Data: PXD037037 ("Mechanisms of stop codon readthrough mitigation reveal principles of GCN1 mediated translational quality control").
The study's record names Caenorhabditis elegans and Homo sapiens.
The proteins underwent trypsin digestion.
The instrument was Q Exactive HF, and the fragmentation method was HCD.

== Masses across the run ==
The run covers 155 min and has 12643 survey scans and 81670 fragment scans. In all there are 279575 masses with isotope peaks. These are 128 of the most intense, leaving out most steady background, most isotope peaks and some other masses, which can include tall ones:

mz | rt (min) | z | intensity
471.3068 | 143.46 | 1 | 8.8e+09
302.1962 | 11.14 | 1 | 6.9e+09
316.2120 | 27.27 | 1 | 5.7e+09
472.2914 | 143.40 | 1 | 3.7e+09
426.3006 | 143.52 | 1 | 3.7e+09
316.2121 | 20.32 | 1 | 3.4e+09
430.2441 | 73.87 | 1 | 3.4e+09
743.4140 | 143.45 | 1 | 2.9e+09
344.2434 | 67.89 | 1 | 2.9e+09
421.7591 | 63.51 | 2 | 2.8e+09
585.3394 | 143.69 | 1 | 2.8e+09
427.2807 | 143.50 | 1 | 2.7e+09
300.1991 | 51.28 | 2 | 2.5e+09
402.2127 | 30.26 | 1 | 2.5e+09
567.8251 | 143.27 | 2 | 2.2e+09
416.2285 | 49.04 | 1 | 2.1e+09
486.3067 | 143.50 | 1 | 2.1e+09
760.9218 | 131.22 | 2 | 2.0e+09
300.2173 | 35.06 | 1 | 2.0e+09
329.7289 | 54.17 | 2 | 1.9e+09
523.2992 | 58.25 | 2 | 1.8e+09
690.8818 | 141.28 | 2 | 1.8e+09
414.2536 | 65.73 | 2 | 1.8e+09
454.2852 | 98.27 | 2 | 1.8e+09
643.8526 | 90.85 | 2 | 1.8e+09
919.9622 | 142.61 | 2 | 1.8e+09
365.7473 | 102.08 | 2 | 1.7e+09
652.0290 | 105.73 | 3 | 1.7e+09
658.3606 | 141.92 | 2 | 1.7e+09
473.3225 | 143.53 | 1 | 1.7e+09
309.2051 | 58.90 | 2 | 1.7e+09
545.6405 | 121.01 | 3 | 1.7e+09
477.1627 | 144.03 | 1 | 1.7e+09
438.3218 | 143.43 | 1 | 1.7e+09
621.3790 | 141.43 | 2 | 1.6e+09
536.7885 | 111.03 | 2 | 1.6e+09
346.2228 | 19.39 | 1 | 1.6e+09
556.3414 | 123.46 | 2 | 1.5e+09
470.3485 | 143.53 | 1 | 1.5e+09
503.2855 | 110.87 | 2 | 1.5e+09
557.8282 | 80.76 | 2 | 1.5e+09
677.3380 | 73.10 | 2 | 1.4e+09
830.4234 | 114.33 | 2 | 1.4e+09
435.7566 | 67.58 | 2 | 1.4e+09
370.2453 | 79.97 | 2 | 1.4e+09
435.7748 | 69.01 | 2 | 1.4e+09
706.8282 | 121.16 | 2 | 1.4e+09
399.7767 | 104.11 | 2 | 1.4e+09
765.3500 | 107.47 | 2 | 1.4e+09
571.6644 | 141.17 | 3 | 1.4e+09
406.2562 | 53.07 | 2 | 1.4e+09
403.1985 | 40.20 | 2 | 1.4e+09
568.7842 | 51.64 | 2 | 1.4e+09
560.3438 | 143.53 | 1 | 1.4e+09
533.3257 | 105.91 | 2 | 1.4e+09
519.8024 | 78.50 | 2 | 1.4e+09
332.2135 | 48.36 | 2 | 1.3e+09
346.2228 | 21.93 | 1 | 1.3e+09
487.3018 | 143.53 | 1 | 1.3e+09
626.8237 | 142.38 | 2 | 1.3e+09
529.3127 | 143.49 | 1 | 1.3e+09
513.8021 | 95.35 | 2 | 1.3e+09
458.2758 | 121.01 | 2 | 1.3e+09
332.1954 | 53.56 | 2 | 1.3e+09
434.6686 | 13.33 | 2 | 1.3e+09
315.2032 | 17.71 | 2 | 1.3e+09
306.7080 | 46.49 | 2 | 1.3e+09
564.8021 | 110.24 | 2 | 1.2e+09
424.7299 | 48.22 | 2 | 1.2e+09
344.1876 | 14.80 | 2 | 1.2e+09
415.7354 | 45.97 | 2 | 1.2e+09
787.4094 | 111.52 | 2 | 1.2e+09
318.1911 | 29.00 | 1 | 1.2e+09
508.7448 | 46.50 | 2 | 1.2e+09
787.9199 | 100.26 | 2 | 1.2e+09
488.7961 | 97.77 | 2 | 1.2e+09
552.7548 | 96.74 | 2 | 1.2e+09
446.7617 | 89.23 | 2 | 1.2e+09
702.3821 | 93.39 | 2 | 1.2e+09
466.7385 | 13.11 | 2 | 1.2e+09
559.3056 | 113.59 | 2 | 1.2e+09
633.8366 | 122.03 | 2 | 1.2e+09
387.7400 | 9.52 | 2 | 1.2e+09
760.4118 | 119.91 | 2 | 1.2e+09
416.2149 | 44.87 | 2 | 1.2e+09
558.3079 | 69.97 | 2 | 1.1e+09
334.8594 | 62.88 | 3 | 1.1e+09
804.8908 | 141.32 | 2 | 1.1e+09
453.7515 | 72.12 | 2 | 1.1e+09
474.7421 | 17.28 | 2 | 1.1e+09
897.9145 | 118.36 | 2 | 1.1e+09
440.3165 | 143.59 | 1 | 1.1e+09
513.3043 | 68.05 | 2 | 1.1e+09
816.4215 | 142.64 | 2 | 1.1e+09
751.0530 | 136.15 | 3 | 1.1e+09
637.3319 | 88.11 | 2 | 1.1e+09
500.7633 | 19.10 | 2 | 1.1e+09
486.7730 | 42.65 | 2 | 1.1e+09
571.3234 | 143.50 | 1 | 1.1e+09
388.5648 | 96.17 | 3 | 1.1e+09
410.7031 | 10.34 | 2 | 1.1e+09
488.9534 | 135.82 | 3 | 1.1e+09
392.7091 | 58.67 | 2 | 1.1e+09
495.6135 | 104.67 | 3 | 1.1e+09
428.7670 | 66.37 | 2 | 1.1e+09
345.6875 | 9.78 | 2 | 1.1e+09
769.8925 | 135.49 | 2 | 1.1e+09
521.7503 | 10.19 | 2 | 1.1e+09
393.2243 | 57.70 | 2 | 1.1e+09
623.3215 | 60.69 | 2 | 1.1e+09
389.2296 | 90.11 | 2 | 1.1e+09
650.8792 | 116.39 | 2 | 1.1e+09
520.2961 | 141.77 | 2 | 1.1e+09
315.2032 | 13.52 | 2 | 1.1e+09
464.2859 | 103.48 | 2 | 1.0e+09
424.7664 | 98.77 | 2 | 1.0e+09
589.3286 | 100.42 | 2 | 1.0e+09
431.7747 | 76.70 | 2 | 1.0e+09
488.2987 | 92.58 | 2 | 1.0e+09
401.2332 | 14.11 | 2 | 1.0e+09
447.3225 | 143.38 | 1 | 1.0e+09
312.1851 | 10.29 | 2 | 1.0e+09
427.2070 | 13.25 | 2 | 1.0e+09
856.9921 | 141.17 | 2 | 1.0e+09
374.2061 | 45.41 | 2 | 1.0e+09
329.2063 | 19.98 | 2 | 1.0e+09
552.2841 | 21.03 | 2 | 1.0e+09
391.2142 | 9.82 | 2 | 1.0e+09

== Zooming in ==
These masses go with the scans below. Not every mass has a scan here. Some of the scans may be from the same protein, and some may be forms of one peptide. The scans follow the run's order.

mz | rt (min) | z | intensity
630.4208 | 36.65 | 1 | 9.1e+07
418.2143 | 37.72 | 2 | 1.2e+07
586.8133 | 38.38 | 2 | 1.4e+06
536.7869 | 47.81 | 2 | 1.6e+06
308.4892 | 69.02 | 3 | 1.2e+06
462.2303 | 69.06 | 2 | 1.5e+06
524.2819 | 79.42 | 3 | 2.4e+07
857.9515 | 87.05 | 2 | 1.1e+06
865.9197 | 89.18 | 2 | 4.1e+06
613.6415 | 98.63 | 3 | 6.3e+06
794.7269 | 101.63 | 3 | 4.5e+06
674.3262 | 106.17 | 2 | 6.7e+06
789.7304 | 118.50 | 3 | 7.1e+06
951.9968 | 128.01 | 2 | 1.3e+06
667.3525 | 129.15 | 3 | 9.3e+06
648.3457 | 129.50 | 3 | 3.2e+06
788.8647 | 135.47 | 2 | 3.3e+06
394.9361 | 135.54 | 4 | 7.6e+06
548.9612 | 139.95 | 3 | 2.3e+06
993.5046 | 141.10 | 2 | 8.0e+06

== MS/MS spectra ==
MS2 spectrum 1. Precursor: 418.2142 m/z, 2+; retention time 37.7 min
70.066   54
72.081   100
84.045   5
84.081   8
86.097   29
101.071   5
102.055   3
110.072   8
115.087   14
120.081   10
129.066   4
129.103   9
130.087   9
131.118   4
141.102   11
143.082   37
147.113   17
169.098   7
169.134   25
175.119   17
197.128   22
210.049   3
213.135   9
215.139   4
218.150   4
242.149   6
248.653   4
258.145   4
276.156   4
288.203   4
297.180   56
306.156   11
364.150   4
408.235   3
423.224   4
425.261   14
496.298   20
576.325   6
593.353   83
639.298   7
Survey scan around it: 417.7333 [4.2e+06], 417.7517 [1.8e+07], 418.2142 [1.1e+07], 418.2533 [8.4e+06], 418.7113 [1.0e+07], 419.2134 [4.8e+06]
Ranking:
* PVTDFEK, 55%
Fragment matches: 147.113 is y1; 276.156 is y2; 423.224 is y3; 639.298 is y5; 197.128 is b2; 129.103 is y1-18; 130.087 is y1-17; 258.145 is y2-18; 169.134 is a2; 364.150 is internal TDF; 70.066 is imm. P; 72.081 is imm. V; 84.045 is imm. E-18; 84.081 is imm. K-17; 102.055 is imm. E; 120.081 is imm. F

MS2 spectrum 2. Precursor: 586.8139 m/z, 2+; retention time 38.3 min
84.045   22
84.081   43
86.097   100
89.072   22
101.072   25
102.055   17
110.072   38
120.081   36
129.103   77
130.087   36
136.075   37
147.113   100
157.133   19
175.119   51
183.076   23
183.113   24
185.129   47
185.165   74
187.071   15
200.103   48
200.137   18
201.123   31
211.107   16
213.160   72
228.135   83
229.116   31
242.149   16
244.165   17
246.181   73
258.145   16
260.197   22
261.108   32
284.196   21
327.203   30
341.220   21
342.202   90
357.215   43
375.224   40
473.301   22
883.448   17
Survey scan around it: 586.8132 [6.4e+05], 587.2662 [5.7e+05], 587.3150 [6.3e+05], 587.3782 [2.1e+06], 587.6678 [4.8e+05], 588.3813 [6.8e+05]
Ranking: no confident match

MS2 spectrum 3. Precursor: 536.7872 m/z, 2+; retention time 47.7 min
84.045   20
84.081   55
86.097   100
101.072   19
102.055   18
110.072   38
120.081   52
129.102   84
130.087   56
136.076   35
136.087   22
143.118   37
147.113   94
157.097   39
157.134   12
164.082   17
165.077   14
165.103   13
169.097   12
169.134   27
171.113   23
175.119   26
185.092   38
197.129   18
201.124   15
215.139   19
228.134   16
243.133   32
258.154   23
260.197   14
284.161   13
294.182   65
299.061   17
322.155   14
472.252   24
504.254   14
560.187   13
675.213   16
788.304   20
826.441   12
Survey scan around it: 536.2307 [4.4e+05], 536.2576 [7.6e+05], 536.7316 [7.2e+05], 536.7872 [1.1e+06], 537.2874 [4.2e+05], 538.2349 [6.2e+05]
Ranking:
* VAGDGAAVGDLK, 50%
Fragment matches: 147.113 is y1; 260.197 is y2; 171.113 is b2; 228.134 is b3; 129.102 is y1-18; 130.087 is y1-17; 143.118 is a2; 84.081 is imm. K-17; 86.097 is imm. L/I

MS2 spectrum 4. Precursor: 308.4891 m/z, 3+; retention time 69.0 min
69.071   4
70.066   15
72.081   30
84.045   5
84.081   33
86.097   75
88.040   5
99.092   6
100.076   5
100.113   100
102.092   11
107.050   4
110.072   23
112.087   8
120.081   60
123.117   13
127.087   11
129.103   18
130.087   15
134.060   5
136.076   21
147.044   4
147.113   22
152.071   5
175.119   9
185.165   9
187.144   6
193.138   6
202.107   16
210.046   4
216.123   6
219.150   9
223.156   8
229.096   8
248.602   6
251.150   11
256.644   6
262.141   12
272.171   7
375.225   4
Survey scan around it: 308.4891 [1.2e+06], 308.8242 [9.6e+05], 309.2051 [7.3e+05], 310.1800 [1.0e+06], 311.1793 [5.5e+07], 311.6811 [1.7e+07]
Ranking:
* SIVTNM(+15.99)DK, 90%
Fragment matches: 147.113 is y1; 262.141 is y2; 129.103 is y1-18; 130.087 is y1-17; 72.081 is imm. V; 84.081 is imm. K-17; 86.097 is imm. L/I; 88.040 is imm. D

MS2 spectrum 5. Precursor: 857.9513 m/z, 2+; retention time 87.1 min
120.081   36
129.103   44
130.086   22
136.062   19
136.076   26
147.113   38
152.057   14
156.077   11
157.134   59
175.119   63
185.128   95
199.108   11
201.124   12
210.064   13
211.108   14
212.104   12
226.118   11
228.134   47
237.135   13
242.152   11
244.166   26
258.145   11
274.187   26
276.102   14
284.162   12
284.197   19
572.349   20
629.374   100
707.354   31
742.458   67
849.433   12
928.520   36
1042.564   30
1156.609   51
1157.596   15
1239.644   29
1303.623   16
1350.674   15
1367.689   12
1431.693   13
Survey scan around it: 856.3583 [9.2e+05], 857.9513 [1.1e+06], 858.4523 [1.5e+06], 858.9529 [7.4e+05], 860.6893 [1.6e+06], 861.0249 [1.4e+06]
Ranking:
* AIVQM(+15.99)NNADIGGQIVR, 99%
Fragment matches: 175.119 is y1; 274.187 is y2; 572.349 is y5; 629.374 is y6; 742.458 is y7; 928.520 is y9; 1042.564 is y10; 1156.609 is y11; 1303.623 is y12; 1431.693 is y13; 185.128 is b2; 284.197 is b3; 1239.644 is y12-64; 707.354 is y13-18(2+); 157.134 is a2; 849.433 is precursor-17(2+); 228.134 is internal VQ; 276.102 is internal QM(+15.99)

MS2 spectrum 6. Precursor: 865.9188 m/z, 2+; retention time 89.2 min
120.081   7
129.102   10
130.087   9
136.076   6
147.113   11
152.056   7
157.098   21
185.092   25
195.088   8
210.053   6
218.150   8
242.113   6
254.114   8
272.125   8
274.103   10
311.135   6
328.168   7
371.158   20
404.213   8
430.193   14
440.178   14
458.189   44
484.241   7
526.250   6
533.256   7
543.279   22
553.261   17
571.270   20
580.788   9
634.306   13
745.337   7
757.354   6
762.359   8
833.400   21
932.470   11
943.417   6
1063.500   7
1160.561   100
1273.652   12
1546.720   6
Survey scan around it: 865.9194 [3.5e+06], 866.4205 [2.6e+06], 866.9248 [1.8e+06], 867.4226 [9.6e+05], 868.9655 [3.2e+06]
Ranking:
* SPSGELPMVAQTEGEAK, 99%
Fragment matches: 147.113 is y1; 218.150 is y2; 404.213 is y4; 533.256 is y5; 634.306 is y6; 762.359 is y7; 833.400 is y8; 932.470 is y9; 1063.500 is y10; 1160.561 is y11; 580.788 is y11(2+); 1273.652 is y12; 185.092 is b2; 272.125 is b3; 458.189 is b5; 571.270 is b6; 129.102 is y1-18; 130.087 is y1-17; 745.337 is y7-17; 254.114 is b3-18; 311.135 is b4-18; 440.178 is b5-18; 553.261 is b6-18; 157.098 is a2; 430.193 is a5; 543.279 is a6; 242.113 is internal PSG; 274.103 is internal SGE; 328.168 is internal PMV; 371.158 is internal PSGE; 484.241 is internal PSGEL

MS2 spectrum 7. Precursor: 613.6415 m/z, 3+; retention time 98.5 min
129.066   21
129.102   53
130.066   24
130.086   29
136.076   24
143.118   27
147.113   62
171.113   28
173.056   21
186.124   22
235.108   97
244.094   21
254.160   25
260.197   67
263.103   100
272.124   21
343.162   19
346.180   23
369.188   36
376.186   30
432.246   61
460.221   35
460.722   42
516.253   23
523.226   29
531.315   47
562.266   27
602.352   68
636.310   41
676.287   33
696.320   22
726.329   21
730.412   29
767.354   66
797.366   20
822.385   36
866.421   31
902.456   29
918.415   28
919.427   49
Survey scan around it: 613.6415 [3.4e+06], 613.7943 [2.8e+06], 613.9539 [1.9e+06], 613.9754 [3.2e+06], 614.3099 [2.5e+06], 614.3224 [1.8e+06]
Ranking:
* GNDVHIMVAGDGAAVGDLK, 99%
Fragment matches: 147.113 is y1; 260.197 is y2; 432.246 is y4; 531.315 is y5; 602.352 is y6; 730.412 is y8; 902.456 is y10; 523.226 is b5; 636.310 is b6; 767.354 is b7; 866.421 is b8; 129.102 is y1-18; 130.086 is y1-17; 460.722 is b9-17(2+); 129.066 is internal AG; 143.118 is internal VA-28; 171.113 is internal VA; 173.056 is internal GD; 244.094 is internal AGD; 272.124 is internal VGD; 343.162 is internal VAGD

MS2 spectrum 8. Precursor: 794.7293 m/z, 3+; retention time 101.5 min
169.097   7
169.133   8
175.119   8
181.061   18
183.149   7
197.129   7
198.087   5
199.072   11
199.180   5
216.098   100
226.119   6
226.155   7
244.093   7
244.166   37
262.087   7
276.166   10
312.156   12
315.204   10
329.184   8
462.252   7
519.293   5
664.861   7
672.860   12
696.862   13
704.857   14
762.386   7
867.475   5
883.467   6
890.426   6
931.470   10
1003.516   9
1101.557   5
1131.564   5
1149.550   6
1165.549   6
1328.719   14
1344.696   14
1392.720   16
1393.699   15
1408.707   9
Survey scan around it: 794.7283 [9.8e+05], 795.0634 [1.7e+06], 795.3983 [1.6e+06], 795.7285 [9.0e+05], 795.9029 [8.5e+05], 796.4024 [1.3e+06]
Ranking:
* SQIGTENM(+15.99)IPIGGHPQM(+15.99)MIAPK, 45%
* SQIGTENM(+15.99)IPIGGHPQMM(+15.99)IAPK, 40%
Fragment matches, taking the likeliest candidate: 244.166 is y2; 315.204 is y3; 931.470 is y8; 1392.720 is y13; 696.862 is y13(2+); 216.098 is b2; 329.184 is b3; 226.155 is y2-18; 867.475 is y8-64; 1165.549 is y11-17; 1328.719 is y13-64; 664.861 is y13-64(2+); 198.087 is b2-18; 199.072 is b2-17; 312.156 is b3-17; 169.097 is internal AP; 226.119 is internal PQ; 244.093 is internal EN; 262.087 is internal NM(+15.99)

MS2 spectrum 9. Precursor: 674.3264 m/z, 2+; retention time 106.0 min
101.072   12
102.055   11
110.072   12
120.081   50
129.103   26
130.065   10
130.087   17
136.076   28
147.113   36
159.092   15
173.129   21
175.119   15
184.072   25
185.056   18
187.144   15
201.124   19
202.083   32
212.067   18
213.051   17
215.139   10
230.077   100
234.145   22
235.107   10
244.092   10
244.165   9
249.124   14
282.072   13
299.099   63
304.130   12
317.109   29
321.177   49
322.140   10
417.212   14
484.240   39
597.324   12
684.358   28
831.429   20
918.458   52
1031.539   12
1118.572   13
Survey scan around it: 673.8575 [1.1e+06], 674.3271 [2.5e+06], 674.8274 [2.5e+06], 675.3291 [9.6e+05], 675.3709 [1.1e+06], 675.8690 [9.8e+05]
Ranking:
* NDSLSFSLYSSK, 99%
Fragment matches: 147.113 is y1; 234.145 is y2; 321.177 is y3; 484.240 is y4; 597.324 is y5; 684.358 is y6; 831.429 is y7; 918.458 is y8; 1031.539 is y9; 1118.572 is y10; 230.077 is b2; 317.109 is b3; 129.103 is y1-18; 130.087 is y1-17; 212.067 is b2-18; 213.051 is b2-17; 299.099 is b3-18; 202.083 is a2; 173.129 is internal SL-28; 201.124 is internal SL; 235.107 is internal SF; 304.130 is internal SFS-18; 322.140 is internal SFS; 120.081 is imm. F; 136.076 is imm. Y

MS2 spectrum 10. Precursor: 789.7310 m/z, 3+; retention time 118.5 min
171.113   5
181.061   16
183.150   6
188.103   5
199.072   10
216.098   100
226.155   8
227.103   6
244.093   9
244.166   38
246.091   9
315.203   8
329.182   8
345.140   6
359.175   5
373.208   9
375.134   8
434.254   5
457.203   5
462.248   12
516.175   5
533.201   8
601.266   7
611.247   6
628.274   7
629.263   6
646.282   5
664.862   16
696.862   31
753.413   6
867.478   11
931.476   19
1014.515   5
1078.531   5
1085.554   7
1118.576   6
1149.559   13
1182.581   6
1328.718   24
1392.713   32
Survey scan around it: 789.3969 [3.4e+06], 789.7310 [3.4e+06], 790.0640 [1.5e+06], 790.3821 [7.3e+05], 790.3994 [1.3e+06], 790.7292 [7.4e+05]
Ranking:
* SQIGTENMIPIGGHPQM(+15.99)MIAPK selected as M+1, 45%
* SQIGTENMIPIGGHPQMM(+15.99)IAPK selected as M+1, 40%
Fragment matches, taking the likeliest candidate: 244.166 is y2; 315.203 is y3; 931.476 is y8; 1182.581 is y11; 1392.713 is y13; 696.862 is y13(2+); 216.098 is b2; 329.182 is b3; 226.155 is y2-18; 867.478 is y8-64; 1118.576 is y11-64; 1328.718 is y13-64; 664.862 is y13-64(2+); 199.072 is b2-17; 188.103 is a2; 171.113 is internal IG; 244.093 is internal EN; 246.091 is internal NM; 345.140 is internal TEN; 359.175 is internal NMI; 375.134 is internal ENM; 462.248 is internal PIGGH

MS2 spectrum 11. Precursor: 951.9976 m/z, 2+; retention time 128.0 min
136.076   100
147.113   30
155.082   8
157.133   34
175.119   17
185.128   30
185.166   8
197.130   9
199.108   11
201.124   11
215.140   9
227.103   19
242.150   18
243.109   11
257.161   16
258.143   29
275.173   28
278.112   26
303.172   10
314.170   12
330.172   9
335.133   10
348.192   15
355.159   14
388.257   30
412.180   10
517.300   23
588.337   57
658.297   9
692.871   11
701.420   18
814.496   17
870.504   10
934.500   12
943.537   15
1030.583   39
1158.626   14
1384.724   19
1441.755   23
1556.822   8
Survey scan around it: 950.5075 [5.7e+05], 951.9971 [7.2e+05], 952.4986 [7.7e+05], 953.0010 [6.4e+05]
Ranking:
* ALYNGPEQSELIAEIQK, 99%
Fragment matches: 147.113 is y1; 275.173 is y2; 388.257 is y3; 517.300 is y4; 588.337 is y5; 701.420 is y6; 814.496 is y7; 943.537 is y8; 1030.583 is y9; 1158.626 is y10; 1384.724 is y12; 692.871 is y12(2+); 1441.755 is y13; 185.128 is b2; 348.192 is b3; 257.161 is y2-18; 258.143 is y2-17; 157.133 is a2; 155.082 is internal GP; 199.108 is internal PE-28; 227.103 is internal PE; 242.150 is internal IQ; 278.112 is internal YN; 314.170 is internal IAE; 335.133 is internal YNG; 355.159 is internal PEQ; 412.180 is internal GPEQ; 136.076 is imm. Y

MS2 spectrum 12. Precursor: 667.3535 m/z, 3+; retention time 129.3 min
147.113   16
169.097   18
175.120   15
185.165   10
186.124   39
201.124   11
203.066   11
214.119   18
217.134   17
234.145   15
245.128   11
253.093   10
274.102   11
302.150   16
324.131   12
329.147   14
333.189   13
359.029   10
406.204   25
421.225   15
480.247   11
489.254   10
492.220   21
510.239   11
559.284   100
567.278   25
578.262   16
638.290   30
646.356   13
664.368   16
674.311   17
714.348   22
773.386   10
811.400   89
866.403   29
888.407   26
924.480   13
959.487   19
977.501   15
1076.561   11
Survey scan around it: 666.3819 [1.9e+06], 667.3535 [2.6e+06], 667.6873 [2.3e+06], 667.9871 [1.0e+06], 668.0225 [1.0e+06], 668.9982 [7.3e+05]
Ranking:
* LYK(+57.02)TTPDTVIPFGFESK, 70%
Fragment matches: 147.113 is y1; 234.145 is y2; 567.278 is y5; 714.348 is y6; 811.400 is y7; 406.204 is y7(2+); 924.480 is y8; 664.368 is b5; 977.501 is b8; 489.254 is b8(2+); 1076.561 is b9; 646.356 is b5-18; 959.487 is b8-18; 480.247 is b8-18(2+); 302.150 is internal PFG; 578.262 is internal PFGFE

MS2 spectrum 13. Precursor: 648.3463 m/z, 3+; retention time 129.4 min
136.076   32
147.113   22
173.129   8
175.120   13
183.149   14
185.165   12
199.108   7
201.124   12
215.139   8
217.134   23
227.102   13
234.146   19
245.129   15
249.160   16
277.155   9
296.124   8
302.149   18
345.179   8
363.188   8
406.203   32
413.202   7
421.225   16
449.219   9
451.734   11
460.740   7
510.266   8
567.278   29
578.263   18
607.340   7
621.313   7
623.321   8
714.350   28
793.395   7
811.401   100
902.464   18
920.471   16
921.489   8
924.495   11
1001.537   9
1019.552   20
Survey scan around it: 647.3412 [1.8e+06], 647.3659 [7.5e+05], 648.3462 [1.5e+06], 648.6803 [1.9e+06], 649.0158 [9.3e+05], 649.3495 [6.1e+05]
Ranking:
* LYKTTPDTVIPFGFESK, 99%
Fragment matches: 147.113 is y1; 234.146 is y2; 363.188 is y3; 567.278 is y5; 714.350 is y6; 811.401 is y7; 406.203 is y7(2+); 924.495 is y8; 277.155 is b2; 607.340 is b5; 920.471 is b8; 460.740 is b8(2+); 1019.552 is b9; 345.179 is y3-18; 793.395 is y7-18; 902.464 is b8-18; 451.734 is b8-18(2+); 1001.537 is b9-18; 249.160 is a2; 173.129 is internal TV-28; 199.108 is internal TP; 201.124 is internal TV; 217.134 is internal PF-28; 245.129 is internal PF; 302.149 is internal PFG; 413.202 is internal PDTV; 449.219 is internal PFGF; 578.263 is internal PFGFE; 136.076 is imm. Y

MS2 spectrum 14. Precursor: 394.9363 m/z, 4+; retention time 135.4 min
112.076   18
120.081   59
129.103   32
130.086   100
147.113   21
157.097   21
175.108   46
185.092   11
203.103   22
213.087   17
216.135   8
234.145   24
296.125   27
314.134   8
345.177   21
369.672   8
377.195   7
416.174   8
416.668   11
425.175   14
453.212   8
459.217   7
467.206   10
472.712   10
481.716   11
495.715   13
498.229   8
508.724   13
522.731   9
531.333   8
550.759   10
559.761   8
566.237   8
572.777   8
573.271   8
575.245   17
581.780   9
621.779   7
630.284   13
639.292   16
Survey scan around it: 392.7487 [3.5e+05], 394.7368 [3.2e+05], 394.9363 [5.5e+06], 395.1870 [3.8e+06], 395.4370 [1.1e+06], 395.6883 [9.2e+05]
Ranking:
* TTPDTVIPFGFESK + a calcium ion in place of two protons (+37.947 Da) (site open), 90%
Fragment matches: 147.113 is y1; 234.145 is y2; 425.175 is y7(2+); 481.716 is y8(2+); 581.780 is y10(2+); 639.292 is y11(2+); 369.672 is y13(4+); 203.103 is b2; 129.103 is y1-18; 130.086 is y1-17; 216.135 is y2-18; 416.174 is y7-18(2+); 416.668 is y7-17(2+); 472.712 is y8-18(2+); 572.777 is y10-18(2+); 573.271 is y10-17(2+); 630.284 is y11-18(2+); 185.092 is b2-18; 175.108 is a2; 213.087 is internal PD; 296.125 is internal TPD-18; 314.134 is internal TPD; 120.081 is imm. F

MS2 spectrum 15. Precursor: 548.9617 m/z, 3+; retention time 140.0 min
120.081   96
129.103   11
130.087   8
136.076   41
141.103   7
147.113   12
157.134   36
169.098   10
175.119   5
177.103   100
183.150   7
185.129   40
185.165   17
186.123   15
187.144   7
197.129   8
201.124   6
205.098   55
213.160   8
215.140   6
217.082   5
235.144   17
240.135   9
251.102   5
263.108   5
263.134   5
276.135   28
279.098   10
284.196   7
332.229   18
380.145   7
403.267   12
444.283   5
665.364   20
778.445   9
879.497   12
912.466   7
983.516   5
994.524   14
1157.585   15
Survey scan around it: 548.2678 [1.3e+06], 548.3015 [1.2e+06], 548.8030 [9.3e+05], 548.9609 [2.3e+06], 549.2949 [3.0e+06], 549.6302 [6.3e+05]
Ranking:
* GFALVYDTIDFAK(+57.02)K, 90%
Fragment matches: 147.113 is y1; 332.229 is y2; 403.267 is y3; 665.364 is y5; 778.445 is y6; 879.497 is y7; 994.524 is y8; 1157.585 is y9; 205.098 is b2; 276.135 is b3; 129.103 is y1-18; 130.087 is y1-17; 177.103 is a2; 157.134 is internal AL-28; 185.129 is internal AL; 185.165 is internal LV-28; 187.144 is internal TI-28; 197.129 is internal TI-18; 213.160 is internal LV; 215.140 is internal TI; 217.082 is internal DT; 251.102 is internal YD-28; 279.098 is internal YD; 284.196 is internal ALV; 380.145 is internal YDT; 120.081 is imm. F; 136.076 is imm. Y

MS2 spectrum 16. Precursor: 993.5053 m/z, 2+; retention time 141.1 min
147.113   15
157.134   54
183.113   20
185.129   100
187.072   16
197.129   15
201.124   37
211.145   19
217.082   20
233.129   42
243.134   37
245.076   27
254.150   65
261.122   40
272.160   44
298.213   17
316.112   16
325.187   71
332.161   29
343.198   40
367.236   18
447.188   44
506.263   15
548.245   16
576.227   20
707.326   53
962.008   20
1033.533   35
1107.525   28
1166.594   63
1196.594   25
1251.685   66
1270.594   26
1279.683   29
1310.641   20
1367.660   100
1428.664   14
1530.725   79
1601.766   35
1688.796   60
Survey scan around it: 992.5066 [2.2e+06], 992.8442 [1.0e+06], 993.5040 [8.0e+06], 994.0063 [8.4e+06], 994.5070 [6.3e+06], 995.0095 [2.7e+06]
Ranking:
* LAISAYGNYGRIPYADEL, 99%
Fragment matches: 707.326 is y6; 1033.533 is y9; 1196.594 is y10; 1310.641 is y11; 1367.660 is y12; 1530.725 is y13; 1601.766 is y14; 1688.796 is y15; 185.129 is b2; 298.213 is b3; 1166.594 is b11; 1279.683 is b12; 243.134 is y2-18; 367.236 is b4-18; 157.134 is a2; 1251.685 is a12; 183.113 is internal IS-18; 187.072 is internal AD; 201.124 is internal IS; 211.145 is internal IP; 217.082 is internal DE-28; 233.129 is internal PY-28; 245.076 is internal DE; 254.150 is internal AIS-18; 261.122 is internal PY; 272.160 is internal AIS; 316.112 is internal ADE; 332.161 is internal PYA; 343.198 is internal AISA; 447.188 is internal PYAD; 576.227 is internal PYADE

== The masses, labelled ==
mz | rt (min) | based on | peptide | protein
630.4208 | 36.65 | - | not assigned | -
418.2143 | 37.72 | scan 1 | PVTDFEK (uncertain) | mtx-1, if the peptide is right
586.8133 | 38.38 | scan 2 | not assigned | -
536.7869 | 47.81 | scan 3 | VAGDGAAVGDLK (only a guess) | ucr-2.3, if the peptide is right
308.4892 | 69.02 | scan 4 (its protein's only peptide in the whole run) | SIVTNM(+15.99)DK | NCKAP1L (rests on one peptide)
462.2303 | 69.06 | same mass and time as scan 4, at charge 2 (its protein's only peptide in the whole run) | SIVTNM(+15.99)DK | NCKAP1L (rests on one peptide)
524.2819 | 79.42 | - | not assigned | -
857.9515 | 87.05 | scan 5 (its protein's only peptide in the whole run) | AIVQM(+15.99)NNADIGGQIVR | tiar-2 (rests on one peptide)
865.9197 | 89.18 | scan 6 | SPSGELPMVAQTEGEAK | mtx-1
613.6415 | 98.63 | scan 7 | GNDVHIMVAGDGAAVGDLK | ucr-2.3
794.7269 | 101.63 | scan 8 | SQIGTENM(+15.99)IPIGGHPQM(+15.99)MIAPK (site uncertain) | prx-14
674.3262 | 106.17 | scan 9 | NDSLSFSLYSSK | ucr-2.3
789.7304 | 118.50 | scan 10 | SQIGTENMIPIGGHPQM(+15.99)MIAPK selected as M+1 (site uncertain) | prx-14
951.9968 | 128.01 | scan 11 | ALYNGPEQSELIAEIQK | ucr-2.3
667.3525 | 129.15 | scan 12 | LYK(+57.02)TTPDTVIPFGFESK (uncertain) | rps-24, if the peptide is right
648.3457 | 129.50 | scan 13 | LYKTTPDTVIPFGFESK | rps-24
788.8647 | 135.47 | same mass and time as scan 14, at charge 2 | TTPDTVIPFGFESK and a calcium ion in place of two protons (+37.947 Da), position not fixed by the fragments | rps-24
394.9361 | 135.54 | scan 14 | TTPDTVIPFGFESK, carrying a calcium ion in place of two protons (+37.947 Da) at an undetermined site | rps-24
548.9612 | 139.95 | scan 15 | GFALVYDTIDFAK(+57.02)K | rps-24
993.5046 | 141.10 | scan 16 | LAISAYGNYGRIPYADEL | ucr-2.3

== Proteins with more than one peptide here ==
- Scans 7, 9, 11 and 16: 4 peptides of Peptidase M16 N-terminal domain-containing protein (ucr-2.3, Q9TZ33). These scans cover residues 165-176, 246-264, 377-393 and 410-427 of its 427 residues. Scan 3 may belong here too.
- Scans 13, 14 and 15: 3 peptides of Small ribosomal subunit protein eS24 (rps-24, Q1XFY9). These scans cover residues 47-63 and 71-84 of its 131 residues. Scan 12 may belong here too.